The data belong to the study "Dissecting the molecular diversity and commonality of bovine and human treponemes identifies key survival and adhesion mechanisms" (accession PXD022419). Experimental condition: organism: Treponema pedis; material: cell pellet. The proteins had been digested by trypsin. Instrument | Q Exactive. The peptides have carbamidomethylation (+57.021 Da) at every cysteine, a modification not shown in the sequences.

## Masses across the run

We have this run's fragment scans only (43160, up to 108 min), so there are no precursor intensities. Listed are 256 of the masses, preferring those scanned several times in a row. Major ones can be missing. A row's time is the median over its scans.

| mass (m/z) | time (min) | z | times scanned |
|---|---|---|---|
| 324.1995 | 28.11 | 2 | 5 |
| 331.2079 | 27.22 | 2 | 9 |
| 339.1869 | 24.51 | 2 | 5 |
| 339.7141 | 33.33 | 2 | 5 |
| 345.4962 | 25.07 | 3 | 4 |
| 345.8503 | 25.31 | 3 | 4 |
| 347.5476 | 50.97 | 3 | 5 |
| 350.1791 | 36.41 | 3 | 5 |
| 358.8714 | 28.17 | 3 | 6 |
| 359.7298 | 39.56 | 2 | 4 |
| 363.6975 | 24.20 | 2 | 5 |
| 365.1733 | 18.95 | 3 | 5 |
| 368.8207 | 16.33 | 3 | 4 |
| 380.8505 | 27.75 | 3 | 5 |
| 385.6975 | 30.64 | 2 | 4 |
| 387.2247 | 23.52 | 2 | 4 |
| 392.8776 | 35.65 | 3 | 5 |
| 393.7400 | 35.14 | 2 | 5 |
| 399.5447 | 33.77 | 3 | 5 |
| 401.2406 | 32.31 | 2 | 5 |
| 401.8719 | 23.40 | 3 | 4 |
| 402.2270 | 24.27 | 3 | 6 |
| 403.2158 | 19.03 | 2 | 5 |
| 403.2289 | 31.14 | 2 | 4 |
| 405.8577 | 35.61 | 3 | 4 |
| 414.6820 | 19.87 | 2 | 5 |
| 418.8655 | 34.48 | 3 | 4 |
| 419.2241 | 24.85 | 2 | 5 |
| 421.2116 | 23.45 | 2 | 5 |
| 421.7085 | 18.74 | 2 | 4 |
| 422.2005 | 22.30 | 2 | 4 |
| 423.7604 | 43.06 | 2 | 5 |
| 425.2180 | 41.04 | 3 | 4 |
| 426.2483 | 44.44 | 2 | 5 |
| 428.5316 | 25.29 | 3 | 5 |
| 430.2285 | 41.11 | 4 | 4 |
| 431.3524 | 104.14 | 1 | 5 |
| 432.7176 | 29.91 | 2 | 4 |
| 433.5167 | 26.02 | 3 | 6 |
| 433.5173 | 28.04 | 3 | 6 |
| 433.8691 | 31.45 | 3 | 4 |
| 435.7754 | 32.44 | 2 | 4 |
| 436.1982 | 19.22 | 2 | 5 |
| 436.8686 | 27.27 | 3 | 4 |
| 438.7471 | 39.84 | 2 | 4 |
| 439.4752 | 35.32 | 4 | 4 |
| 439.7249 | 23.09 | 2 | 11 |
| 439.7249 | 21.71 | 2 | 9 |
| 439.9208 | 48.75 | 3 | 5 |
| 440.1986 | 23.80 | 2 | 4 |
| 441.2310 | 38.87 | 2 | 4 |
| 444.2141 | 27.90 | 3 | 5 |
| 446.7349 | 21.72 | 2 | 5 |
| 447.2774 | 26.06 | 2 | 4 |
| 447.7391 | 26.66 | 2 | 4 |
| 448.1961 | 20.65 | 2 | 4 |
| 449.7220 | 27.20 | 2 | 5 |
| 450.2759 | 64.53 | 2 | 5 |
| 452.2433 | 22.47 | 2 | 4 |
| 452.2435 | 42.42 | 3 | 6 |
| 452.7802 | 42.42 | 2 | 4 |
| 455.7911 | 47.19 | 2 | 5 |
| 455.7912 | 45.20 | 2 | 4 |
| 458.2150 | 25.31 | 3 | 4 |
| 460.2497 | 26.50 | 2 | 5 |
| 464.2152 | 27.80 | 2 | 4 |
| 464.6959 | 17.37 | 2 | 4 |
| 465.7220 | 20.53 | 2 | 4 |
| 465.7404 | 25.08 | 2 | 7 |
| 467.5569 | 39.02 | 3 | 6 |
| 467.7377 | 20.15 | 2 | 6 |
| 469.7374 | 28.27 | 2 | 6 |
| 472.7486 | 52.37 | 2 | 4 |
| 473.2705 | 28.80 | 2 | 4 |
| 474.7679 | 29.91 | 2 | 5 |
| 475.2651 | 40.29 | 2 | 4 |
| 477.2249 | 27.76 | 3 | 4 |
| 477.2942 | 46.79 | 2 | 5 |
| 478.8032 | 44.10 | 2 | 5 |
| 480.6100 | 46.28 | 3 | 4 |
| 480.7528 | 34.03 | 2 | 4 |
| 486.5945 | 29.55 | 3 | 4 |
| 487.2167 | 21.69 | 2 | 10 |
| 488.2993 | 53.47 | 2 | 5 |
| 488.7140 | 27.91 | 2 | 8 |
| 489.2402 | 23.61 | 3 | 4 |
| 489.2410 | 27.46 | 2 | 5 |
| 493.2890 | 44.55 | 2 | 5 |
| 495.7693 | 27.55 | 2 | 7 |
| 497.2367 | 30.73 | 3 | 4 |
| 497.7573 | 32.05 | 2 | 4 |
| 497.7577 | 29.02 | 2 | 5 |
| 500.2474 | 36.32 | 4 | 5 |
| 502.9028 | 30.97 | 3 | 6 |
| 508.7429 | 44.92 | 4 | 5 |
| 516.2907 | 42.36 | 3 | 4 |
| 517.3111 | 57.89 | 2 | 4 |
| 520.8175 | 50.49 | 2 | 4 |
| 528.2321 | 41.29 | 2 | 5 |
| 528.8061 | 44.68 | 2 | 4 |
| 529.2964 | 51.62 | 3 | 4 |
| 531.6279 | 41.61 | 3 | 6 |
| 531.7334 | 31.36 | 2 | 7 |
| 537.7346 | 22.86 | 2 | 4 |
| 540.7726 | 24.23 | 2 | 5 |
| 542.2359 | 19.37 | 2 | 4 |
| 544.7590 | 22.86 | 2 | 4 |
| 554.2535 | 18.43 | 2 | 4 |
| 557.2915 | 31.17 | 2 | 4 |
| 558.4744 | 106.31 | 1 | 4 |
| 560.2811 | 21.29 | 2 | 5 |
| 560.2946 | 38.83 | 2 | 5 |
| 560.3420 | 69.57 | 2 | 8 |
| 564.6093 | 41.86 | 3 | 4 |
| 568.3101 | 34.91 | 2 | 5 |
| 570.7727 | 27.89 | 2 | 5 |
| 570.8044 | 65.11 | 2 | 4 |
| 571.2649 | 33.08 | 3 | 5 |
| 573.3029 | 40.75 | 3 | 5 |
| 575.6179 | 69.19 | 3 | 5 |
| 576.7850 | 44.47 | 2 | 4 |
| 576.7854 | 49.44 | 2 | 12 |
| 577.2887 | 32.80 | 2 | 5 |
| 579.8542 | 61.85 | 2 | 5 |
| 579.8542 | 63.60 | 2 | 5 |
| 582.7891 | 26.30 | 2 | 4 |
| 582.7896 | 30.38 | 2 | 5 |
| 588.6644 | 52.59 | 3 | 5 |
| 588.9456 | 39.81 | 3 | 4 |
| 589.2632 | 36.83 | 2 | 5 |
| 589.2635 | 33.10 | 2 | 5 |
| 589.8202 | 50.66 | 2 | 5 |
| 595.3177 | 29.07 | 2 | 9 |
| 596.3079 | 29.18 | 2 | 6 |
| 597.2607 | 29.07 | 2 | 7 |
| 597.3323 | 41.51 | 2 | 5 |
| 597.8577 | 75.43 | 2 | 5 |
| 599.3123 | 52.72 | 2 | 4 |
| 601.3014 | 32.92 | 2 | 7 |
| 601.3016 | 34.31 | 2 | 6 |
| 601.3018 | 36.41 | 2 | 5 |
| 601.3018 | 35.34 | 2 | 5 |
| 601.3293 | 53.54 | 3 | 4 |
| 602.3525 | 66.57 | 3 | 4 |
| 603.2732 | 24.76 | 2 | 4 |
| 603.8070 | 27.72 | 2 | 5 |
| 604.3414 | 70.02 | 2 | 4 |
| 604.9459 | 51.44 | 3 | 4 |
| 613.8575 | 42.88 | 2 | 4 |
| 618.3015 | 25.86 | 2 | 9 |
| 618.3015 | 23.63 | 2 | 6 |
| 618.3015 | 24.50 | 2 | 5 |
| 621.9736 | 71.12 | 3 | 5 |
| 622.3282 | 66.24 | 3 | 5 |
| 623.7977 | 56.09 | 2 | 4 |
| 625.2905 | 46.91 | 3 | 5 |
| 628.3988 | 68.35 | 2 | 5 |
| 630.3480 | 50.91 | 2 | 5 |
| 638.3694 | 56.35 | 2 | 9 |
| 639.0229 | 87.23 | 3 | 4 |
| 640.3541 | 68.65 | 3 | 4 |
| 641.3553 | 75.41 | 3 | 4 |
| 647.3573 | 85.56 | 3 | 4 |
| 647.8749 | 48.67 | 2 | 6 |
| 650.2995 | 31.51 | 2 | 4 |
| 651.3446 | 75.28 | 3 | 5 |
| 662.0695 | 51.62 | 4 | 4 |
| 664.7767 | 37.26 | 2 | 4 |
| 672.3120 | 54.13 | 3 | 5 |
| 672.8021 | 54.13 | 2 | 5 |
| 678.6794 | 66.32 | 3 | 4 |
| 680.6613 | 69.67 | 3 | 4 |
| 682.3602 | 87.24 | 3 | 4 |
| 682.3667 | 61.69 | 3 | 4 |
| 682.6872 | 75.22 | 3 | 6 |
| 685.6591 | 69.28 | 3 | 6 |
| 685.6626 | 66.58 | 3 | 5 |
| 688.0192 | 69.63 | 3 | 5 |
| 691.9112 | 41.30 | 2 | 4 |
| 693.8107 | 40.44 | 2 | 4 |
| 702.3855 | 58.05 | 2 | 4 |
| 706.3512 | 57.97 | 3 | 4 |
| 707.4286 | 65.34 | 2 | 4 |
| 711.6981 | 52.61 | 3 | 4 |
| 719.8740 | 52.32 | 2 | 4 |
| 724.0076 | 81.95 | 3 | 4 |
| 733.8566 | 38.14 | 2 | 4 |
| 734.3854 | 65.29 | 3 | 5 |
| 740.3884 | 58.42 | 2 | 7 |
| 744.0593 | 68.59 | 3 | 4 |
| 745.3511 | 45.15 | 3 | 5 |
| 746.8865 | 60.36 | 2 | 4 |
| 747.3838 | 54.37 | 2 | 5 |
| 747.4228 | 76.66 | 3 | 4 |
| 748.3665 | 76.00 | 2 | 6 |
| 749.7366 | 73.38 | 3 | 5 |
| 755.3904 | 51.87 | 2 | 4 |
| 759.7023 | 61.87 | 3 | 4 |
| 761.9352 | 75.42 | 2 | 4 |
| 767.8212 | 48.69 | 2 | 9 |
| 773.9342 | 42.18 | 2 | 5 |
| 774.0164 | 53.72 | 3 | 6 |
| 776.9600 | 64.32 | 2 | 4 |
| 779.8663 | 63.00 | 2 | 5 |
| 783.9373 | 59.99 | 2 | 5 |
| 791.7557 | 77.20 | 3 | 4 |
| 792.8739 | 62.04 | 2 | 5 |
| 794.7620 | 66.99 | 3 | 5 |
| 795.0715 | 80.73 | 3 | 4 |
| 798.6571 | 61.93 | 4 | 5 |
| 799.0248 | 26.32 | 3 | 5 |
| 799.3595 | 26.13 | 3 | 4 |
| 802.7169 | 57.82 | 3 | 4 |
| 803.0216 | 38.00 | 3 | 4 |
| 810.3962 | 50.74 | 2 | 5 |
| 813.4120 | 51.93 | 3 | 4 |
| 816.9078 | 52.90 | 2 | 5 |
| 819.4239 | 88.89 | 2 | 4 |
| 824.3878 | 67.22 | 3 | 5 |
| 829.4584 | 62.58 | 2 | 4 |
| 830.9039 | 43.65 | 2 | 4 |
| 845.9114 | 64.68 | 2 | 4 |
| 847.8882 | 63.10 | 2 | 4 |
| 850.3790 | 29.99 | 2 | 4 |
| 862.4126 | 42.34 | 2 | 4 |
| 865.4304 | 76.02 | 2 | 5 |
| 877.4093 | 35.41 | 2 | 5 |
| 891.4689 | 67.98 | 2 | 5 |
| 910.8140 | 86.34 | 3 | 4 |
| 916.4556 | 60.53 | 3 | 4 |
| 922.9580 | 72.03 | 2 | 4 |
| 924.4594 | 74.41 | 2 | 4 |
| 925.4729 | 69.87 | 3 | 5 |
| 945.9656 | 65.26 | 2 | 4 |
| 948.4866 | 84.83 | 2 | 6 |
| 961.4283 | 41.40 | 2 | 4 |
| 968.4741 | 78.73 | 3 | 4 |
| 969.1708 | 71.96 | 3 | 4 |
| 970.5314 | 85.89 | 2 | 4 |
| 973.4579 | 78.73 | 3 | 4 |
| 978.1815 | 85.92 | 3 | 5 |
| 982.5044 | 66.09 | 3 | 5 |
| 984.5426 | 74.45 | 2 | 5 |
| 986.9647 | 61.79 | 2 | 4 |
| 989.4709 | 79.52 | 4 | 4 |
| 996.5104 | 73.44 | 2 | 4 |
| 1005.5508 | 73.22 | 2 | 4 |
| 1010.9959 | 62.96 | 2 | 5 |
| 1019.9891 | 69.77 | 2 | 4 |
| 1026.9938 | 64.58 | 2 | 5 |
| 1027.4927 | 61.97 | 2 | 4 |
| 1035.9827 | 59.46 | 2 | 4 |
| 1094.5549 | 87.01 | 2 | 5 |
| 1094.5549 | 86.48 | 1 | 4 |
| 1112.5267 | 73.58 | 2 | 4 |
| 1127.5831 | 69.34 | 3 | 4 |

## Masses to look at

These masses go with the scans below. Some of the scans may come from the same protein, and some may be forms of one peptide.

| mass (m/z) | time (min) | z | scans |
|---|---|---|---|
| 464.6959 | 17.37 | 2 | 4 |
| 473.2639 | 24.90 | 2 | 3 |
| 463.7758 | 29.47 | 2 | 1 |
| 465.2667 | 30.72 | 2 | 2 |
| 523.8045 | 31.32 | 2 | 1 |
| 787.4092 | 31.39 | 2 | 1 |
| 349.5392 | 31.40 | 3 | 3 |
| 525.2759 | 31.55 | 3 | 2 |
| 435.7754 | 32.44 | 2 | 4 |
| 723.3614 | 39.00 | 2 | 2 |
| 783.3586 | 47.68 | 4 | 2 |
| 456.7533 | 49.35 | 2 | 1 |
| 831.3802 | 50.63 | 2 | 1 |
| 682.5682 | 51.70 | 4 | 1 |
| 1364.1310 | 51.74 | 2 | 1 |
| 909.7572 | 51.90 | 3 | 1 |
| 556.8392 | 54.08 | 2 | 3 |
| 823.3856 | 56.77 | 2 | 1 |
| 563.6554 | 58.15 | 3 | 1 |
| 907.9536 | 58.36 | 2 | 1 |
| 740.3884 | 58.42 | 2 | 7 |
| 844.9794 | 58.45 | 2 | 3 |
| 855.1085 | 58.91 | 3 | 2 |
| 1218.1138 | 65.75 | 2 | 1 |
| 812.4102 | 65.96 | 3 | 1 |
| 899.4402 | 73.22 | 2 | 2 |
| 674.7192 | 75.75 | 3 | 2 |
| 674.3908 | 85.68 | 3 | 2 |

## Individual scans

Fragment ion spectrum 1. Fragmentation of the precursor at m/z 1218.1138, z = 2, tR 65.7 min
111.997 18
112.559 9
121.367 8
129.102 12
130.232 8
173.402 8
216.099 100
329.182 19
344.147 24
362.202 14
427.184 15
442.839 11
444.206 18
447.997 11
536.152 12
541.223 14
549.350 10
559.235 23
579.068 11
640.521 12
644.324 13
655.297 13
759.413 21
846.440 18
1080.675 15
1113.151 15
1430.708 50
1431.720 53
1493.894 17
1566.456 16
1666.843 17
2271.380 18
Interpretation: TNIDDIYAVGDAIEVSHFITNK
Probability correct: 90%
Lower-ranked matches: n/a
From: Coenzyme A disulfide reductase (TPE_2679, S6A585, Treponema pedis)
Peaks accounted for:
y1-H2O: 129.10
b2: 216.10
b3: 329.18
int IDD: 344.15
y3: 362.20
b4-NH3: 427.18
b4: 444.21
b5-H2O: 541.22
b5: 559.24
b6-NH3: 655.30
y6: 759.41
y7: 846.44
y13: 1430.71
y13 isotope: 1431.72

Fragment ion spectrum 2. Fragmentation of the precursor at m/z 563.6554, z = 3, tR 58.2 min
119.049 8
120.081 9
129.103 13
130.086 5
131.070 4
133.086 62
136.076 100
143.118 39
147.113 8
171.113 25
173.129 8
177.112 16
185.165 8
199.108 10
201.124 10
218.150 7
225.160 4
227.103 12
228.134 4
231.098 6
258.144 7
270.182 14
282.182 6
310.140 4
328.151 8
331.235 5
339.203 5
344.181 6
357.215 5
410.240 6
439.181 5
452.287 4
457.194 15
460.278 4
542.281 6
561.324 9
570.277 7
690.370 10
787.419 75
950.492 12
Interpretation: AVVLSLGVYPETELAK
Probability correct: 98%
Lower-ranked matches: n/a
From: Coenzyme A disulfide reductase (TPE_2679, S6A585, Treponema pedis)
Peaks accounted for:
y1-H2O: 129.10
y1-NH3: 130.09
Y immonium: 136.08
a2: 143.12
y1: 147.11
b2: 171.11
int PE-CO: 199.11
y2-NH3: 201.12
y2: 218.15
int PE: 227.10
int ET: 231.10
int SLG: 258.14
b3: 270.18
int PET-H2O: 310.14
int PET: 328.15
y3: 331.24
int TEL: 344.18
int SLGV: 357.22
b5-H2O: 452.29
int PETE: 457.19
y4: 460.28
y5: 561.32
int PETEL: 570.28
y6: 690.37
y7: 787.42
y8: 950.49

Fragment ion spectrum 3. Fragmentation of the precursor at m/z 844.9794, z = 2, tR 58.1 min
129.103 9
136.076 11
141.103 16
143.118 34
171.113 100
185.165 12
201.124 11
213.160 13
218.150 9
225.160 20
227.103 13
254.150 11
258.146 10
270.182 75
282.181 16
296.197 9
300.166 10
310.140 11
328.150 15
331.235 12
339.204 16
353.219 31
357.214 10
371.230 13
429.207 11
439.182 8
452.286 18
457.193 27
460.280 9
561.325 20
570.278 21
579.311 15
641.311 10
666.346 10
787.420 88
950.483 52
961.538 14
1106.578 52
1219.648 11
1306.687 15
Same neutral mass as scan 2, in a different charge state and at about the same time. Recurring here: that scan's b2, b3, y2, y3, y4, y5, y7 and y8.
Interpretation: AVVLSLGVYPETELAK
Probability correct: 99%
Lower-ranked matches: n/a
From: Coenzyme A disulfide reductase (TPE_2679, S6A585, Treponema pedis)
Peaks accounted for:
y1-H2O: 129.10
Y immonium: 136.08
a2: 143.12
b2: 171.11
int VL-CO: 185.17
y2-NH3: 201.12
int VL: 213.16
y2: 218.15
int PE: 227.10
int SLG: 258.15
b3: 270.18
int PET-H2O: 310.14
int PET: 328.15
y3: 331.24
int SLGV: 357.21
int LSLG: 371.23
b5-H2O: 452.29
int PETE: 457.19
y4: 460.28
y5: 561.33
int PETEL: 570.28
int PETELA: 641.31
y7: 787.42
y8: 950.48
y10: 1106.58
y11: 1219.65
y12: 1306.69

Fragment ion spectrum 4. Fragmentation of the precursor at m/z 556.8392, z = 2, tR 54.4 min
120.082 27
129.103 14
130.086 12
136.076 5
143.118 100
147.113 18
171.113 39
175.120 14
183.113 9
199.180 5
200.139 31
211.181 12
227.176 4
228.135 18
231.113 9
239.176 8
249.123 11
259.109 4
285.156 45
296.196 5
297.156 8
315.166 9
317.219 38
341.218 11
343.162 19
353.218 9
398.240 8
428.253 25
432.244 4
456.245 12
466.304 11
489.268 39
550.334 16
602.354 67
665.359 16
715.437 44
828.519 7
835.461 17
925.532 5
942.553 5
Interpretation: GLNLILGDGIK
Probability correct: 99%
Lower-ranked matches: n/a
From: Coenzyme A disulfide reductase (TPE_2679, S6A585, Treponema pedis)
Peaks accounted for:
y1-H2O: 129.10
y1-NH3: 130.09
a2: 143.12
y1: 147.11
b2: 171.11
int LI-CO: 199.18
int LN-CO: 200.14
int LI: 227.18
int LN: 228.14
b3: 285.16
y3: 317.22
int LNL: 341.22
int LGDG: 343.16
b4: 398.24
y4: 432.24
y5: 489.27
y6: 602.35
y7: 715.44
y8: 828.52
b9-H2O: 835.46
y9-NH3: 925.53

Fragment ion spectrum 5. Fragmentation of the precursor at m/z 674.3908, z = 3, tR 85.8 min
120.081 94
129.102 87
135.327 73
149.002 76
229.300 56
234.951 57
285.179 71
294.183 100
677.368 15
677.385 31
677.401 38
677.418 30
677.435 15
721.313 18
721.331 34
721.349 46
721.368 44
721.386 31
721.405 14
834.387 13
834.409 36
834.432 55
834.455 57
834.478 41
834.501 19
Interpretation: DIVNHAALVALNILNGVFK
Probability correct: 60%
Lower-ranked matches: n/a
From: Coenzyme A disulfide reductase (TPE_2679, S6A585, Treponema pedis), if the peptide is right
Peaks accounted for:
F immonium: 120.08
y1-H2O: 129.10
y2: 294.18
y6: 677.40
b7: 721.37
b8: 834.46

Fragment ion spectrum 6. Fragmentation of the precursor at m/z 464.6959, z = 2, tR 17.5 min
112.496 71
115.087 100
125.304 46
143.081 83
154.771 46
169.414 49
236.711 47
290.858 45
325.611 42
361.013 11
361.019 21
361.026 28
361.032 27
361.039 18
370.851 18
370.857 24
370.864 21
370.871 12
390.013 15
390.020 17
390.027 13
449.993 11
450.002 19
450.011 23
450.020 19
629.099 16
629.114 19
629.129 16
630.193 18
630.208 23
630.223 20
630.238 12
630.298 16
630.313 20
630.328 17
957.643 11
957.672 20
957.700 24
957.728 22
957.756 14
Interpretation: none found

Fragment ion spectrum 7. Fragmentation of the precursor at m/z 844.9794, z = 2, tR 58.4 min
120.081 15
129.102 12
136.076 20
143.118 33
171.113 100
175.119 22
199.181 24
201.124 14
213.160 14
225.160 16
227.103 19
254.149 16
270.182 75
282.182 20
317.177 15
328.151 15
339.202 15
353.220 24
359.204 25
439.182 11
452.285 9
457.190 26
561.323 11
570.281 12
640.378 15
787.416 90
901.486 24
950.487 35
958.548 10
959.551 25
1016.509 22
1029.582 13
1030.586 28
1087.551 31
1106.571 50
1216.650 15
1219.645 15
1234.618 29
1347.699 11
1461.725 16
The same precursor as scan 3 and at about the same time. The peaks in common include that scan's b2, b3, y5, y7, y8, y10 and y11.
Interpretation: AVVLSLGVYPETELAK
Probability correct: 90%
Lower-ranked matches: n/a
From: Coenzyme A disulfide reductase (TPE_2679, S6A585, Treponema pedis)
Peaks accounted for:
y1-H2O: 129.10
Y immonium: 136.08
a2: 143.12
b2: 171.11
y2-NH3: 201.12
int VL: 213.16
int PE: 227.10
b3: 270.18
int PET: 328.15
b5-H2O: 452.29
int PETE: 457.19
y5: 561.32
int PETEL: 570.28
y7: 787.42
y8: 950.49
y10: 1106.57
y11: 1219.65

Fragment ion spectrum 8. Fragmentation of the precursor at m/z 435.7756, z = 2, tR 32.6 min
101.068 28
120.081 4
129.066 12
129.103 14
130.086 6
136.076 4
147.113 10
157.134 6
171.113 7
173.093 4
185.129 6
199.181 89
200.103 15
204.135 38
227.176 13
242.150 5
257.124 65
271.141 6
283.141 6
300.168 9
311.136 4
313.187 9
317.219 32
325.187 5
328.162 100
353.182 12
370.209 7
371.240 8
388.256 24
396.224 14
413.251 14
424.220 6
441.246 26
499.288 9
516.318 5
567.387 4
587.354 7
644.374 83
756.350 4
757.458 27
Interpretation: ILGAQAIGK
Probability correct: 99%
Lower-ranked matches: n/a
From: Coenzyme A disulfide reductase (TPE_2679, S6A585, Treponema pedis)
Peaks accounted for:
int GA: 129.07
y1-H2O: 129.10
y1-NH3: 130.09
y1: 147.11
int AI-CO: 157.13
int LG: 171.11
int AI: 185.13
a2: 199.18
int AQ: 200.10
y2: 204.14
b2: 227.18
int LGA: 242.15
int GAQ: 257.12
int AQA: 271.14
int QAI: 313.19
y3: 317.22
int GAQA: 328.16
int LGAQ: 370.21
y4: 388.26
y5-NH3: 499.29
y5: 516.32
y6: 587.35
y7: 644.37
y8: 757.46

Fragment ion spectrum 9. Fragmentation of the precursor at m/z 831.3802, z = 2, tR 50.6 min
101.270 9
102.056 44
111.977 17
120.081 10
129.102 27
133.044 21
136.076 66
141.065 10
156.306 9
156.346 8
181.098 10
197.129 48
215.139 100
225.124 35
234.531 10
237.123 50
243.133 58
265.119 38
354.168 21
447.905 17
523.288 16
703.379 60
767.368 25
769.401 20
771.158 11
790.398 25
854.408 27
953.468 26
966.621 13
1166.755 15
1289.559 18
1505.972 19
Interpretation: ELELCYSPM[+15.9949]FGTAK
Probability correct: 90%
Lower-ranked matches: n/a
From: Coenzyme A disulfide reductase (TPE_2679, S6A585, Treponema pedis)
Peaks accounted for:
a1: 102.06
F immonium: 120.08
y1-H2O: 129.10
C(cam) immonium: 133.04
Y immonium: 136.08
a2: 215.14
b2-H2O: 225.12
b2: 243.13
b3-H2O: 354.17
y5: 523.29
y7-CH4SO: 703.38
y7: 767.37
y8: 854.41
y9-CH4SO: 953.47

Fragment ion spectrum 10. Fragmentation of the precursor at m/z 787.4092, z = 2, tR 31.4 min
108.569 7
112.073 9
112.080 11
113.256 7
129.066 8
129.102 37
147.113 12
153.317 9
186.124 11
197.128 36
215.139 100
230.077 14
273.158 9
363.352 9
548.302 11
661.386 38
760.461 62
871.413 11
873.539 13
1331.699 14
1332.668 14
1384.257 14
Interpretation: EINDDNIVLESGKK
Probability correct: 90%
Lower-ranked matches: n/a
From: Coenzyme A disulfide reductase (TPE_2679, S6A585, Treponema pedis)
Peaks accounted for:
y1-H2O: 129.10
y1: 147.11
int GK: 186.12
a2: 215.14
int ND: 230.08
int SGK: 273.16
y5: 548.30
y6: 661.39
y7: 760.46
y8: 873.54
y12: 1331.70

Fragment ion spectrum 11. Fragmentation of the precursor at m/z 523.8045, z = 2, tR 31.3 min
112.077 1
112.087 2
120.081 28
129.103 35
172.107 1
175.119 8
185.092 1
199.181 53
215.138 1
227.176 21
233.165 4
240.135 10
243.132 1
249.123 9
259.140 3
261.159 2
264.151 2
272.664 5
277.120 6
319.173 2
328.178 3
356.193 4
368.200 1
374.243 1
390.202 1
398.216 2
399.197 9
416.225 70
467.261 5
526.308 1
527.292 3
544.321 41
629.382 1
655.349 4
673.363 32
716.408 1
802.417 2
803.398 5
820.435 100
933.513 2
Interpretation: LIFEKPSGR
Probability correct: 99%
Lower-ranked matches: n/a
From: Coenzyme A disulfide reductase (TPE_2679, S6A585, Treponema pedis)
Peaks accounted for:
R-NH3 immonium: 112.09
F immonium: 120.08
y1: 175.12
int PS: 185.09
a2: 199.18
b2: 227.18
int IF-CO: 233.17
int FE-CO: 249.12
int IF: 261.16
y5-NH3^2+: 264.15
y5^2+: 272.66
int FE: 277.12
y3: 319.17
y6-H2O^2+: 328.18
b3: 374.24
int IFE: 390.20
y4-H2O: 398.22
y4-NH3: 399.20
y4: 416.23
y8^2+: 467.26
y5-H2O: 526.31
y5-NH3: 527.29
y5: 544.32
y6-H2O: 655.35
y6: 673.36
y7-H2O: 802.42
y7-NH3: 803.40
y7: 820.44
y8: 933.51

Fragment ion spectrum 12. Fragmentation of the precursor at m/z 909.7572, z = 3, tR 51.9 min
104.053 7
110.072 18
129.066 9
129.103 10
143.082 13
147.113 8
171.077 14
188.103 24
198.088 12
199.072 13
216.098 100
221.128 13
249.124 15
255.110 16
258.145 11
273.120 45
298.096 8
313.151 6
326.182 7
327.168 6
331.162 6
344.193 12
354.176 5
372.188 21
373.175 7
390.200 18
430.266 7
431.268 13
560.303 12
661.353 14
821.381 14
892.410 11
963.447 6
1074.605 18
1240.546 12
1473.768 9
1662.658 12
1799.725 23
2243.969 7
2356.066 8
Interpretation: NTGVIGSSVIHCFDYNAACTGLNEK
Probability correct: 99%
Lower-ranked matches: n/a
From: Coenzyme A disulfide reductase (TPE_2679, S6A585, Treponema pedis)
Peaks accounted for:
H immonium: 110.07
y1-H2O: 129.10
int AA: 143.08
y1: 147.11
a2: 188.10
b2-H2O: 198.09
b2-NH3: 199.07
b2: 216.10
b3-H2O: 255.11
y2-H2O: 258.15
b3: 273.12
int HC: 298.10
int GSSV: 331.16
a4: 344.19
b4-H2O: 354.18
b4: 372.19
y3-NH3: 373.18
y3: 390.20
y5: 560.30
y6: 661.35
y7: 821.38
y8: 892.41
y9: 963.45
y11: 1240.55
y14: 1662.66
y15: 1799.73
y21: 2356.07

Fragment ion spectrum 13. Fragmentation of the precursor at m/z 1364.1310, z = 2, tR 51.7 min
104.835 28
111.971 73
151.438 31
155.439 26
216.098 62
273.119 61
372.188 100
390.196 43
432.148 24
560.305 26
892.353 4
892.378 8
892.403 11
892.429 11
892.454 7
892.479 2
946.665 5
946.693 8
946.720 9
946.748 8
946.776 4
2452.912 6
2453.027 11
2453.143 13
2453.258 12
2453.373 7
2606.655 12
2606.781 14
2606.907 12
Same neutral mass as scan 12, in a different charge state and at about the same time. Shared peaks include that scan's b2, b3, b4, y3 and y5.
Interpretation: NTGVIGSSVIHCFDYNAACTGLNEK
Probability correct: 90%
Lower-ranked matches: n/a
From: Coenzyme A disulfide reductase (TPE_2679, S6A585, Treponema pedis)
Peaks accounted for:
b2: 216.10
b3: 273.12
b4: 372.19
y3: 390.20
y5: 560.31

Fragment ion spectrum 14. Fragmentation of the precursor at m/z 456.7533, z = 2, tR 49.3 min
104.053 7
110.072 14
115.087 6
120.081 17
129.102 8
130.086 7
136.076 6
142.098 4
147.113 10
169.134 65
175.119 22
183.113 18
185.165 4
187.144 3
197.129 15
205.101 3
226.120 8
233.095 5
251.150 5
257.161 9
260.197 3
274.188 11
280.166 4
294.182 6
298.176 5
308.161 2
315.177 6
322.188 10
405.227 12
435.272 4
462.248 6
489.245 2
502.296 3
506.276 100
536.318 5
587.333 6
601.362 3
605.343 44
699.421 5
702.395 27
Interpretation: [-17.0265]-QVPVTMVR
Probability correct: 99%
Lower-ranked matches: n/a
From: Coenzyme A disulfide reductase (TPE_2679, S6A585, Treponema pedis)
Peaks accounted for:
M immonium: 104.05
int VP-CO: 169.13
y1: 175.12
a2: 183.11
int VP: 197.13
int TM-CO: 205.10
int TM: 233.10
y2-NH3: 257.16
y2: 274.19
a3: 280.17
int PVT: 298.18
b3: 308.16
y3: 405.23
y4-NH3: 489.25
y4: 506.28
y5-H2O: 587.33
y5: 605.34
y6: 702.40

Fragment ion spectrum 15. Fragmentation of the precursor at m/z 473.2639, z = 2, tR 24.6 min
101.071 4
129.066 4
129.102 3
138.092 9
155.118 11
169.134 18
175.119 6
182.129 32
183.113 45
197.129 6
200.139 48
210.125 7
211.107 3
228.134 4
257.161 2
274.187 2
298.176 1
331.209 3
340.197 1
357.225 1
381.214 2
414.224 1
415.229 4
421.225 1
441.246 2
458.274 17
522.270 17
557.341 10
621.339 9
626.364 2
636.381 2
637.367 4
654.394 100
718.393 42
Interpretation: QVPVTM[+15.9949]VR
Probability correct: 99%
Lower-ranked matches: n/a
From: Coenzyme A disulfide reductase (TPE_2679, S6A585, Treponema pedis)
Peaks accounted for:
a1: 101.07
y1: 175.12
a2: 200.14
b2-H2O: 210.13
b2-NH3: 211.11
b2: 228.13
y2-NH3: 257.16
y2: 274.19
int PVT: 298.18
y3-CH4SO: 357.23
y3: 421.23
y4-CH4SO: 458.27
y4: 522.27
y5-CH4SO: 557.34
y5: 621.34
y6-CH4SO: 654.39
y6: 718.39

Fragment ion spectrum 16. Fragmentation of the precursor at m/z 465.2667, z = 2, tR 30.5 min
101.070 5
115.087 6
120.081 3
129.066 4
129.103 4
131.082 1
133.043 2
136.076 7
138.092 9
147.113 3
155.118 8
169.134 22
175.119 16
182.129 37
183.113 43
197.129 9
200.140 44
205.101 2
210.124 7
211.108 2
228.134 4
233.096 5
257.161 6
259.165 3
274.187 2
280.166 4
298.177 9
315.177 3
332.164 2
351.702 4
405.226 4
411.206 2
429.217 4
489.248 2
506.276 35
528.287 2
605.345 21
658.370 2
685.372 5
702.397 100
Against scan 15, the neutral mass is about 15.99 Da lighter. Shared peaks include scan 15's b2, y1 and y2. Moved by the same mass: that scan's y3 to 405.23, y4 to 506.28, y5 to 605.35, y6 to 702.40.
Interpretation: QVPVTMVR
Probability correct: 99%
Lower-ranked matches: n/a
From: Coenzyme A disulfide reductase (TPE_2679, S6A585, Treponema pedis)
Peaks accounted for:
a1: 101.07
int VP-CO: 169.13
y1: 175.12
int VP: 197.13
a2: 200.14
int TM-CO: 205.10
b2-H2O: 210.12
b2-NH3: 211.11
b2: 228.13
int TM: 233.10
y2-NH3: 257.16
y2: 274.19
int PVT-H2O: 280.17
int PVT: 298.18
int VTM: 332.16
y6^2+: 351.70
y3: 405.23
int PVTM: 429.22
y4-NH3: 489.25
y4: 506.28
int PVTMV: 528.29
y5: 605.35
y6-NH3: 685.37
y6: 702.40

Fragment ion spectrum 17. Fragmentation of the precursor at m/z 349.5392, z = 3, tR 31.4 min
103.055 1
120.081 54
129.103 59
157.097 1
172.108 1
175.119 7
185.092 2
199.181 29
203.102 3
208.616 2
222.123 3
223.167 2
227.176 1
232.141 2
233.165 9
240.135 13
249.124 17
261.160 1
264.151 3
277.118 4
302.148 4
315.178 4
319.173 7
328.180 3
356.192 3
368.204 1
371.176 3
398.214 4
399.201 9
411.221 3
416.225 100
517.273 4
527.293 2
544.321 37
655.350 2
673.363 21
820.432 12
Same neutral mass as scan 11, at another charge and at about the same time. Recurring here: that scan's b2, y1, y3, y4, y5, y6 and y7.
Interpretation: LIFEKPSGR
Probability correct: 99%
Lower-ranked matches: n/a
From: Coenzyme A disulfide reductase (TPE_2679, S6A585, Treponema pedis)
Peaks accounted for:
F immonium: 120.08
int PS-CO: 157.10
y1: 175.12
int PS: 185.09
a2: 199.18
y4^2+: 208.62
b2: 227.18
y2: 232.14
int IF-CO: 233.17
int FE-CO: 249.12
int IF: 261.16
y5-NH3^2+: 264.15
int FE: 277.12
y3-NH3: 302.15
y3: 319.17
y6-H2O^2+: 328.18
y4-H2O: 398.21
y4-NH3: 399.20
y4: 416.23
y5-NH3: 527.29
y5: 544.32
y6-H2O: 655.35
y6: 673.36
y7: 820.43

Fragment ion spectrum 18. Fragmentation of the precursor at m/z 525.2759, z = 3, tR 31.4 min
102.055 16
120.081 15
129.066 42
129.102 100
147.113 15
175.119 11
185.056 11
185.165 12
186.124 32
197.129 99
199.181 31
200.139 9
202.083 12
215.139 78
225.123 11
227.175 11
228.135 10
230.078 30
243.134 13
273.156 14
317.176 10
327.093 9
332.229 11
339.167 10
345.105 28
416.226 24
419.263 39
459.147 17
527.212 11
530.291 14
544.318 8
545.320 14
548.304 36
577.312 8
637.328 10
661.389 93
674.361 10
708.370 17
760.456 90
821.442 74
Same neutral mass as scan 10, at another charge and at about the same time. Recurring here: that scan's y1, y5, y6 and y7.
Interpretation: EINDDNIVLESGKK
Probability correct: 99%
Lower-ranked matches: n/a
From: Coenzyme A disulfide reductase (TPE_2679, S6A585, Treponema pedis)
Peaks accounted for:
a1: 102.06
y1-H2O: 129.10
y1: 147.11
a2: 215.14
b2-H2O: 225.12
b2: 243.13
int SGK: 273.16
y3: 332.23
b3-H2O: 339.17
int NDD: 345.11
y4: 419.26
int NDDN: 459.15
y5-H2O: 530.29
y5: 548.30
y6: 661.39
y7: 760.46

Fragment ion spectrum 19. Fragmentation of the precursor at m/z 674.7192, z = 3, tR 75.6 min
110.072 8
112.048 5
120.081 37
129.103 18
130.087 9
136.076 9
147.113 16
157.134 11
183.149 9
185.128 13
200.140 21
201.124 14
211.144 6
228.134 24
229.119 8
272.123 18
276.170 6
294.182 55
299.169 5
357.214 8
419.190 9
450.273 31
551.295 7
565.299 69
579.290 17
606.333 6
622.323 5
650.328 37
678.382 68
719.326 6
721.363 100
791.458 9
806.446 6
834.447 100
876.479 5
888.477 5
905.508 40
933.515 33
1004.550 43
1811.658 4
Interpretation: DIVNHAALVALNILN[+0.9840]GVFK
Probability correct: 99%
Lower-ranked matches: n/a
From: Coenzyme A disulfide reductase (TPE_2679, S6A585, Treponema pedis)
Peaks accounted for:
H immonium: 110.07
F immonium: 120.08
y1-H2O: 129.10
y1-NH3: 130.09
y1: 147.11
int AL-CO: 157.13
int AL: 185.13
int LN-CO: 200.14
a2: 201.12
int LN: 228.13
b2: 229.12
int N[+0.9840]GV: 272.12
y2-H2O: 276.17
y2: 294.18
int ALN: 299.17
int N[+0.9840]GVF: 419.19
y4: 450.27
a5: 551.30
y5: 565.30
b5: 579.29
b6: 650.33
y6: 678.38
b7: 721.36
y7: 791.46
b16-H2O^2+: 806.45
b8: 834.45
y8-NH3: 888.48
y8: 905.51
b9: 933.52
b10: 1004.55

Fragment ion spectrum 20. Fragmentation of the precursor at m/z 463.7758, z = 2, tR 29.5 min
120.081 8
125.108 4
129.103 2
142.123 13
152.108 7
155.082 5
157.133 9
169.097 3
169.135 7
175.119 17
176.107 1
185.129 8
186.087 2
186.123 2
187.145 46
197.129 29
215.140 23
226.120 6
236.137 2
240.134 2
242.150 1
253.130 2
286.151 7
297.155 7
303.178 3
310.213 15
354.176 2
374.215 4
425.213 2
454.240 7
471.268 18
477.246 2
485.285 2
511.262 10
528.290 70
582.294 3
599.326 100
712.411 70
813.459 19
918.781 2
Interpretation: LTLAGPAQR
Probability correct: 99%
Lower-ranked matches: n/a
From: Coenzyme A disulfide reductase (TPE_2679, S6A585, Treponema pedis)
Peaks accounted for:
int GP: 155.08
int LA-CO: 157.13
int PA: 169.10
y1: 175.12
int LA: 185.13
a2: 187.15
b2-H2O: 197.13
b2: 215.14
int AGP: 226.12
y4^2+: 236.14
int LAG: 242.15
y2-NH3: 286.15
int PAQ: 297.16
y2: 303.18
b3-H2O: 310.21
int GPAQ: 354.18
y3: 374.22
y4-NH3: 454.24
y4: 471.27
y5-NH3: 511.26
y5: 528.29
y6-NH3: 582.29
y6: 599.33
y7: 712.41
y8: 813.46

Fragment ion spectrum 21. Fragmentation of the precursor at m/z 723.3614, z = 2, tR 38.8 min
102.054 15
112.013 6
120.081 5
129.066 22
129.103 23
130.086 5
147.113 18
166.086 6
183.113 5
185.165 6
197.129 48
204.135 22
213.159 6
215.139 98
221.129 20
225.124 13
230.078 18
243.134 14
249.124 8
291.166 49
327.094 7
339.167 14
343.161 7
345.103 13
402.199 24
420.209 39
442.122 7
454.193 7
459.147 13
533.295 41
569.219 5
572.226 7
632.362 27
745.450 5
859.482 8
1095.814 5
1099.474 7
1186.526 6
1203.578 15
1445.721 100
Relative to scan 10, this peptide measures about 128.10 Da lighter. Recurring here: that scan's y1. Shifted by that mass: that scan's y5 to 420.21 (y4 here), y6 to 533.30 (y5 here), y7 to 632.36 (y6 here), y8 to 745.45 (y7 here), y12 to 1203.58 (y11 here).
Interpretation: EINDDNIVLESGK
Probability correct: 99%
Lower-ranked matches: n/a
From: Coenzyme A disulfide reductase (TPE_2679, S6A585, Treponema pedis)
Peaks accounted for:
a1: 102.05
y1-H2O: 129.10
y1-NH3: 130.09
y1: 147.11
int IV-CO: 185.17
y2: 204.14
int IV: 213.16
a2: 215.14
b2-H2O: 225.12
int ND: 230.08
b2: 243.13
y3: 291.17
b3-H2O: 339.17
int IND: 343.16
int NDD: 345.10
y4-H2O: 402.20
y4: 420.21
b4-H2O: 454.19
int NDDN: 459.15
y5: 533.30
b5-H2O: 569.22
y6: 632.36
y7: 745.45
y8: 859.48
y11: 1203.58
p: 1445.72

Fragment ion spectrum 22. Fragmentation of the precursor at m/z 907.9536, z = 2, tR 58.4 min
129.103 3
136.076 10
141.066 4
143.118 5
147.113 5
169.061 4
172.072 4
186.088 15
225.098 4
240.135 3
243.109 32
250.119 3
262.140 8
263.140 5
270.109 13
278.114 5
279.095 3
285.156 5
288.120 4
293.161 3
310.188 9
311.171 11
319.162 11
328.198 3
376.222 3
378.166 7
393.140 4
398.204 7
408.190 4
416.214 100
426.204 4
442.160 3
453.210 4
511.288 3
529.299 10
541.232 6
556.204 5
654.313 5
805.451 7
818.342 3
Interpretation: ANGINYDYVYLIPGDK
Probability correct: 99%
Lower-ranked matches: n/a
From: Coenzyme A disulfide reductase (TPE_2679, S6A585, Treponema pedis)
Peaks accounted for:
y1-H2O: 129.10
Y immonium: 136.08
y1: 147.11
b2-NH3: 169.06
int NG: 172.07
b2: 186.09
b3-H2O: 225.10
b3: 243.11
int NY-CO: 250.12
y2: 262.14
int YV: 263.14
int PGD: 270.11
int NY: 278.11
int NGI: 285.16
y3: 319.16
int VYL: 376.22
int DYV: 378.17
int NYD: 393.14
y4-H2O: 398.20
y4: 416.21
int YVY: 426.20
int YDY: 442.16
b5-NH3: 453.21
y5-H2O: 511.29
y5: 529.30
int YDYV: 541.23
int NYDY: 556.20
y7: 805.45

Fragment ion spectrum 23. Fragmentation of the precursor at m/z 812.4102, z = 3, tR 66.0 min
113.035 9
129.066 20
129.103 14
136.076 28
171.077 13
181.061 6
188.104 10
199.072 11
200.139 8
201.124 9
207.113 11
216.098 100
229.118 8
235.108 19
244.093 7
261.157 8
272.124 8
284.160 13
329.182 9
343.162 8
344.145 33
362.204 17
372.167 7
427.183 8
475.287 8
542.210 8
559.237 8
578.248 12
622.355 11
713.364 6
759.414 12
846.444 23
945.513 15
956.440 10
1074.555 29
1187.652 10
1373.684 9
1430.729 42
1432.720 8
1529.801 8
Same neutral mass as scan 1, in a different charge state and at about the same time. The peaks in common include that scan's b2, b3, b5, y3, y6, y7 and y13.
Interpretation: TNIDDIYAVGDAIEVSHFITNK
Probability correct: 99%
Lower-ranked matches: n/a
From: Coenzyme A disulfide reductase (TPE_2679, S6A585, Treponema pedis)
Peaks accounted for:
y1-H2O: 129.10
Y immonium: 136.08
a2: 188.10
b2-NH3: 199.07
int ID-CO: 201.12
int YA-CO: 207.11
b2: 216.10
int ID: 229.12
int YA: 235.11
int GDA: 244.09
y2: 261.16
int VGD: 272.12
b3: 329.18
int NID: 343.16
int IDD: 344.15
y3: 362.20
int SHF: 372.17
b4-NH3: 427.18
y4: 475.29
b5-NH3: 542.21
b5: 559.24
y5: 622.36
y6: 759.41
y7: 846.44
y8: 945.51
y9: 1074.56
y10: 1187.65
y13: 1430.73
y14: 1529.80

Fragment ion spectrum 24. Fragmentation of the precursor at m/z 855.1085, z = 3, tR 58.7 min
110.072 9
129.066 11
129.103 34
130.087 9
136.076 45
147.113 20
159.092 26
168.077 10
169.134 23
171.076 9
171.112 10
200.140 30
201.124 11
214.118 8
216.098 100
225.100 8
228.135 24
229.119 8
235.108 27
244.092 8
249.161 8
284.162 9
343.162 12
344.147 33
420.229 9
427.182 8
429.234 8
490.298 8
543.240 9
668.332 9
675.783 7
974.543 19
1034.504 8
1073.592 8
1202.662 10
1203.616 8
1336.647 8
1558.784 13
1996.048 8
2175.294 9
Relative to scan 1, the neutral mass is about 128.09 Da heavier. The peaks in common include scan 1's b2. Shifted by that mass: that scan's y3 to 490.30 (y4 here), y7 to 974.54 (y8 here).
Interpretation: TNIDDIYAVGDAIEVSHFITNKK
Probability correct: 90%
Lower-ranked matches: n/a
From: Coenzyme A disulfide reductase (TPE_2679, S6A585, Treponema pedis)
Peaks accounted for:
H immonium: 110.07
y1-H2O: 129.10
y1-NH3: 130.09
Y immonium: 136.08
y1: 147.11
b2: 216.10
int AVG: 228.14
int GDA: 244.09
int NID: 343.16
int IDD: 344.15
b4-NH3: 427.18
int IEVS: 429.23
y4: 490.30
y8: 974.54
y10: 1202.66

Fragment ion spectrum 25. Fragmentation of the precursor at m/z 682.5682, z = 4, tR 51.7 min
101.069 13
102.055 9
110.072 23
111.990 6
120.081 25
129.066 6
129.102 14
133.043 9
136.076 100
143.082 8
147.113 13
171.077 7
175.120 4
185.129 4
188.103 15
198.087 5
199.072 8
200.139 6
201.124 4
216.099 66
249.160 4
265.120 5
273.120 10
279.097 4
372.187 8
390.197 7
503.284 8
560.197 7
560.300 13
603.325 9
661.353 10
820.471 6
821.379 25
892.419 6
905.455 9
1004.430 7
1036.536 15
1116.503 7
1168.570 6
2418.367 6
The same neutral mass as scan 13, in a different charge state and at about the same time. The peaks in common include scan 13's b2, b3, b4, y3 and y5.
Interpretation: NTGVIGSSVIHCFDYNAACTGLNEK
Probability correct: 90%
Lower-ranked matches: n/a
From: Coenzyme A disulfide reductase (TPE_2679, S6A585, Treponema pedis)
Peaks accounted for:
E immonium: 102.06
H immonium: 110.07
F immonium: 120.08
y1-H2O: 129.10
C(cam) immonium: 133.04
Y immonium: 136.08
int AA: 143.08
y1: 147.11
a2: 188.10
b2-H2O: 198.09
b2-NH3: 199.07
b2: 216.10
b3: 273.12
int DY: 279.10
b4: 372.19
y3: 390.20
y4: 503.28
y5: 560.30
y6: 661.35
y7: 821.38
y8: 892.42

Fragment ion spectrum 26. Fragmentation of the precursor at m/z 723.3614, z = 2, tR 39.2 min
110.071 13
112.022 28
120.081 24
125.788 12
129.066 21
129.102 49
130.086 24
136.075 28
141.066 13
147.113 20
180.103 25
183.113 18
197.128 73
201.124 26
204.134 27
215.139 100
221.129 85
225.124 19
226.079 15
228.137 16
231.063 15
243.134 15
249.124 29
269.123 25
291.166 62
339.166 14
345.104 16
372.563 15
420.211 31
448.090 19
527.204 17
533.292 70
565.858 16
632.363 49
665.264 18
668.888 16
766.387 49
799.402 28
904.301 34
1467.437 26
Same precursor as scan 21 and at about the same time. Recurring here: scan 21's b2, y1, y2, y3, y4, y5 and y6.
Interpretation: EINDDNIVLESGK
Probability correct: 99%
Lower-ranked matches: n/a
From: Coenzyme A disulfide reductase (TPE_2679, S6A585, Treponema pedis)
Peaks accounted for:
y1-H2O: 129.10
y1-NH3: 130.09
y1: 147.11
y2: 204.13
a2: 215.14
b2-H2O: 225.12
b2: 243.13
y3: 291.17
b3-H2O: 339.17
int NDD: 345.10
y4: 420.21
y5: 533.29
y6: 632.36

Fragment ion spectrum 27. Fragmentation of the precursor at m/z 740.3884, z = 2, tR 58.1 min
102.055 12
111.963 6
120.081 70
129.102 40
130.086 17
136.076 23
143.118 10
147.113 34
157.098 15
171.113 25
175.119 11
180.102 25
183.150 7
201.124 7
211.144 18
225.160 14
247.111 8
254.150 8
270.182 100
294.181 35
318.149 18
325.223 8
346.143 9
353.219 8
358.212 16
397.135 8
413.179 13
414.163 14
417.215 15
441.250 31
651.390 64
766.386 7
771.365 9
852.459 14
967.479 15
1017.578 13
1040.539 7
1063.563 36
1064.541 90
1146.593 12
Interpretation: VGLM[+15.9949]PNSNPLFFK
Probability correct: 99%
Lower-ranked matches: n/a
From: Coenzyme A disulfide reductase (TPE_2679, S6A585, Treponema pedis)
Peaks accounted for:
F immonium: 120.08
a2: 129.10
y1-NH3: 130.09
int GL-CO: 143.12
y1: 147.11
b2: 157.10
int GL: 171.11
int PL-CO: 183.15
int PL: 211.14
b3: 270.18
y2: 294.18
int GLM[+15.9949]: 318.15
b4-CH4SO: 353.22
int PLF: 358.21
int PNSN: 413.18
b4: 417.22
y3: 441.25
y5: 651.39
y7: 852.46
y9: 1063.56
y10-CH4SO: 1146.59

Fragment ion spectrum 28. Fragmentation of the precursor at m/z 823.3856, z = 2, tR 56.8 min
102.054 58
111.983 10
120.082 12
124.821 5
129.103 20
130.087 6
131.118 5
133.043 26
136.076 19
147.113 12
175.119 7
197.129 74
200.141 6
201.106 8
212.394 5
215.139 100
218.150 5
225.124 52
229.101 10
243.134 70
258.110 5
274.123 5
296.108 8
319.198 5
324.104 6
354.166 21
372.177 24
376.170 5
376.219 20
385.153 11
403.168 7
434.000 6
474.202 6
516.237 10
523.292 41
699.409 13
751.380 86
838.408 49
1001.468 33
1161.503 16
Against scan 9, the neutral mass is about 15.99 Da lighter. Shared peaks include that scan's b2 and y5. Moved by the same mass: that scan's y7 to 751.38, y8 to 838.41.
Interpretation: ELELCYSPMFGTAK
Probability correct: 99%
Lower-ranked matches: n/a
From: Coenzyme A disulfide reductase (TPE_2679, S6A585, Treponema pedis)
Peaks accounted for:
a1: 102.05
F immonium: 120.08
y1-H2O: 129.10
y1-NH3: 130.09
C(cam) immonium: 133.04
Y immonium: 136.08
y1: 147.11
y2-H2O: 200.14
int PM-CO: 201.11
a2: 215.14
y2: 218.15
b2-H2O: 225.12
int PM: 229.10
b2: 243.13
int LC: 274.12
y3: 319.20
b3-H2O: 354.17
b3: 372.18
int PMF: 376.17
y4: 376.22
y5: 523.29
y7: 751.38
y8: 838.41
y9: 1001.47
y10: 1161.50

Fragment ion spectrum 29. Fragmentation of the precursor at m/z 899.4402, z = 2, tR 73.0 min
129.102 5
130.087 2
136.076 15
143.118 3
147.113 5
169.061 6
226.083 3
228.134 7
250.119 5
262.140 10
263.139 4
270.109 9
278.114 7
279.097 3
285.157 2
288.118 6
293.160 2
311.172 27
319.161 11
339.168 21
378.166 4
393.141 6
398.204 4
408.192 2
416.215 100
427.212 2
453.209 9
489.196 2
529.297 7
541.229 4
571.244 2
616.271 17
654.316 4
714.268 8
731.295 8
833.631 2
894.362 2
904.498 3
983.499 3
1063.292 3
Against scan 22, this peptide measures about 17.03 Da lighter. Shared peaks include scan 22's y1, y2, y3, y4 and y5. Shifted by that mass: scan 22's b2 to 169.06, b3 to 226.08.
Interpretation: AN[-17.0265]GINYDYVYLIPGDK
Probability correct: 70%
Lower-ranked matches: n/a
From: Coenzyme A disulfide reductase (TPE_2679, S6A585, Treponema pedis), if the peptide is right
Peaks accounted for:
y1-H2O: 129.10
y1-NH3: 130.09
Y immonium: 136.08
y1: 147.11
b2: 169.06
b3: 226.08
int IN: 228.13
int NY-CO: 250.12
y2: 262.14
int YV: 263.14
int PGD: 270.11
int NY: 278.11
int YD: 279.10
int GIN: 285.16
a4: 311.17
y3: 319.16
b4: 339.17
int DYV: 378.17
int NYD: 393.14
y4-H2O: 398.20
y4: 416.22
b5: 453.21
y5: 529.30
int YDYV: 541.23
b6: 616.27
b7-NH3: 714.27
b7: 731.30
b8: 894.36
y8: 904.50

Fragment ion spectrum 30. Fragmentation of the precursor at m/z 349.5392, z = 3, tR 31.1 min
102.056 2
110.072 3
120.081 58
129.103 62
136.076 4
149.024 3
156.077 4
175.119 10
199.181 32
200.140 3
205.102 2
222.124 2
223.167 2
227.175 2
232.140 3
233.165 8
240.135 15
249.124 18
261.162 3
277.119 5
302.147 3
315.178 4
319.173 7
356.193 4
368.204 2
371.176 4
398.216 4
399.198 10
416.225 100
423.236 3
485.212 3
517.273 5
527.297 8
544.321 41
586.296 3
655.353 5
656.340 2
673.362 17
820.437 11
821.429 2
The same precursor as scan 17 and at about the same time. Shared peaks include scan 17's b2, y1, y2, y3, y4, y5, y6 and y7.
Interpretation: LIFEKPSGR
Probability correct: 99%
Lower-ranked matches: n/a
From: Coenzyme A disulfide reductase (TPE_2679, S6A585, Treponema pedis)
Peaks accounted for:
E immonium: 102.06
F immonium: 120.08
y1: 175.12
a2: 199.18
b2: 227.18
y2: 232.14
int IF-CO: 233.17
int FE-CO: 249.12
int IF: 261.16
int FE: 277.12
y3-NH3: 302.15
y3: 319.17
y4-H2O: 398.22
y4-NH3: 399.20
y4: 416.23
y5-NH3: 527.30
y5: 544.32
y6-H2O: 655.35
y6-NH3: 656.34
y6: 673.36
y7: 820.44

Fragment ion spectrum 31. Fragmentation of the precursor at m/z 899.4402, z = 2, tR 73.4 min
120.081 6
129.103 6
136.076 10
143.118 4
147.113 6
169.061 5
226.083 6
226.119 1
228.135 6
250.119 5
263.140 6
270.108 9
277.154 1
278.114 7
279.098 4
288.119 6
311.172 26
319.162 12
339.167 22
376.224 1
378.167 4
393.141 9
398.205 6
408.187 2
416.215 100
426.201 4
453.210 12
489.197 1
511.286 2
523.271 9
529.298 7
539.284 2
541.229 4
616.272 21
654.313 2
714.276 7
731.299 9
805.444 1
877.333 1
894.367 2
Against scan 22, the neutral mass is about 17.03 Da lighter. Recurring here: scan 22's y1, y3, y4, y5 and y7. Shifted by that mass: that scan's b2 to 169.06, b3 to 226.08.
Interpretation: AN[-17.0265]GINYDYVYLIPGDK
Probability correct: 75%
Lower-ranked matches: n/a
From: Coenzyme A disulfide reductase (TPE_2679, S6A585, Treponema pedis), if the peptide is right
Peaks accounted for:
y1-H2O: 129.10
Y immonium: 136.08
y1: 147.11
b2: 169.06
b3: 226.08
int IN: 228.14
int NY-CO: 250.12
int YV: 263.14
int PGD: 270.11
int YL: 277.15
int NY: 278.11
int YD: 279.10
a4: 311.17
y3: 319.16
b4: 339.17
int VYL: 376.22
int DYV: 378.17
int NYD: 393.14
y4-H2O: 398.21
y4: 416.22
int YVY: 426.20
b5: 453.21
y5-H2O: 511.29
y5: 529.30
int YVYL: 539.28
int YDYV: 541.23
b6: 616.27
b7-NH3: 714.28
b7: 731.30
y7: 805.44
b8-NH3: 877.33
b8: 894.37

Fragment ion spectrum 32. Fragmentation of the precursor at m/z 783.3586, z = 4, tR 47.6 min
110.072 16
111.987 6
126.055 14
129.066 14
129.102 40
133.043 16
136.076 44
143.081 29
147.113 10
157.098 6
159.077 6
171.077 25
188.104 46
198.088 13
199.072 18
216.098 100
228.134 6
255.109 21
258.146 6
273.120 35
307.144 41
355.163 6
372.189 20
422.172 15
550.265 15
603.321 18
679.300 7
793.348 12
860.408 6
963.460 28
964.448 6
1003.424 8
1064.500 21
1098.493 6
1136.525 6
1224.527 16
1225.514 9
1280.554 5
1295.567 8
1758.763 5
Compared with scan 12, this peptide measures about 403.16 Da heavier. Shared peaks include scan 12's b2, b3, b4 and y1. Shifted by that mass: that scan's y3 to 793.35 (y6 here), y5 to 963.46 (y8 here), y6 to 1064.50 (y9 here), y7 to 1224.53 (y10 here), y8 to 1295.57 (y11 here).
Interpretation: NTGVIGSSVIHCFDYNAACTGLNEKDCK
Probability correct: 99%
Lower-ranked matches: n/a
From: Coenzyme A disulfide reductase (TPE_2679, S6A585, Treponema pedis)
Peaks accounted for:
H immonium: 110.07
y1-H2O: 129.10
C(cam) immonium: 133.04
Y immonium: 136.08
int AA: 143.08
y1: 147.11
int GV: 157.10
int TG: 159.08
a2: 188.10
b2-H2O: 198.09
b2-NH3: 199.07
b2: 216.10
int LN: 228.13
b3-H2O: 255.11
int EK: 258.15
b3: 273.12
y2: 307.14
b4-NH3: 355.16
b4: 372.19
y3: 422.17
y4: 550.27
y5: 679.30
y6: 793.35
y8: 963.46
y9: 1064.50
y10: 1224.53
y11: 1295.57
y15: 1758.76

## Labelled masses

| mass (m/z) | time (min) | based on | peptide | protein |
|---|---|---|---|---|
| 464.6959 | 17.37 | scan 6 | not assigned | - |
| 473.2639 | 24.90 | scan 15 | QVPVTM[+15.9949]VR | Coenzyme A disulfide reductase (S6A585) |
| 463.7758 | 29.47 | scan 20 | LTLAGPAQR | Coenzyme A disulfide reductase (S6A585) |
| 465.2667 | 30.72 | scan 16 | QVPVTMVR | Coenzyme A disulfide reductase (S6A585) |
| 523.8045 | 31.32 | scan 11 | LIFEKPSGR | Coenzyme A disulfide reductase (S6A585) |
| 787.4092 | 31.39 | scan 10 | EINDDNIVLESGKK | Coenzyme A disulfide reductase (S6A585) |
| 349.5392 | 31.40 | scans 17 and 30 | LIFEKPSGR | Coenzyme A disulfide reductase (S6A585) |
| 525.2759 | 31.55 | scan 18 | EINDDNIVLESGKK | Coenzyme A disulfide reductase (S6A585) |
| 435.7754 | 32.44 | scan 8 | ILGAQAIGK | Coenzyme A disulfide reductase (S6A585) |
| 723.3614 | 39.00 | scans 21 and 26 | EINDDNIVLESGK | Coenzyme A disulfide reductase (S6A585) |
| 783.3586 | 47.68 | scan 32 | NTGVIGSSVIHCFDYNAACTGLNEKDCK | Coenzyme A disulfide reductase (S6A585) |
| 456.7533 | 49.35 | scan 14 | [-17.0265]-QVPVTMVR | Coenzyme A disulfide reductase (S6A585) |
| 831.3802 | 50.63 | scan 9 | ELELCYSPM[+15.9949]FGTAK | Coenzyme A disulfide reductase (S6A585) |
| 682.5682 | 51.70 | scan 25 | NTGVIGSSVIHCFDYNAACTGLNEK | Coenzyme A disulfide reductase (S6A585) |
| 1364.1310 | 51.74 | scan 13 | NTGVIGSSVIHCFDYNAACTGLNEK | Coenzyme A disulfide reductase (S6A585) |
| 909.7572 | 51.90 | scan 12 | NTGVIGSSVIHCFDYNAACTGLNEK | Coenzyme A disulfide reductase (S6A585) |
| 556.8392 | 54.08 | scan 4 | GLNLILGDGIK | Coenzyme A disulfide reductase (S6A585) |
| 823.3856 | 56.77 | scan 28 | ELELCYSPMFGTAK | Coenzyme A disulfide reductase (S6A585) |
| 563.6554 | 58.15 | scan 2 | AVVLSLGVYPETELAK | Coenzyme A disulfide reductase (S6A585) |
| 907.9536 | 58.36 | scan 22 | ANGINYDYVYLIPGDK | Coenzyme A disulfide reductase (S6A585) |
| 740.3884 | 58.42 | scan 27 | VGLM[+15.9949]PNSNPLFFK | Coenzyme A disulfide reductase (S6A585) |
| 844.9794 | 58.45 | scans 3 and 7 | AVVLSLGVYPETELAK | Coenzyme A disulfide reductase (S6A585) |
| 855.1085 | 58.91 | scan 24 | TNIDDIYAVGDAIEVSHFITNKK | Coenzyme A disulfide reductase (S6A585) |
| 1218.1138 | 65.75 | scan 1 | TNIDDIYAVGDAIEVSHFITNK | Coenzyme A disulfide reductase (S6A585) |
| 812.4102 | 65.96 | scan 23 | TNIDDIYAVGDAIEVSHFITNK | Coenzyme A disulfide reductase (S6A585) |
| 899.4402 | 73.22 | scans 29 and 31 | AN[-17.0265]GINYDYVYLIPGDK (uncertain) | Coenzyme A disulfide reductase (S6A585), if the peptide is right |
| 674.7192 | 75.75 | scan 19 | DIVNHAALVALNILN[+0.9840]GVFK | Coenzyme A disulfide reductase (S6A585) |
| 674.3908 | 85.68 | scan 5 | DIVNHAALVALNILNGVFK (uncertain) | Coenzyme A disulfide reductase (S6A585), if the peptide is right |

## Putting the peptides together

- Scans 1, 2, 3, 4, 7, 8, 9, 10, 11, 12, 13, 14, 15, 16, 17, 18, 19, 20, 21, 22, 23, 24, 25, 26, 27, 28, 30 and 32: 16 peptides of Coenzyme A disulfide reductase (TPE_2679, S6A585, Treponema pedis). These scans cover residues 208-232, 237-252, 272-294, 297-305, 321-395 and 420-460 of its 565 residues. Scans 5, 29 and 31 may belong here too.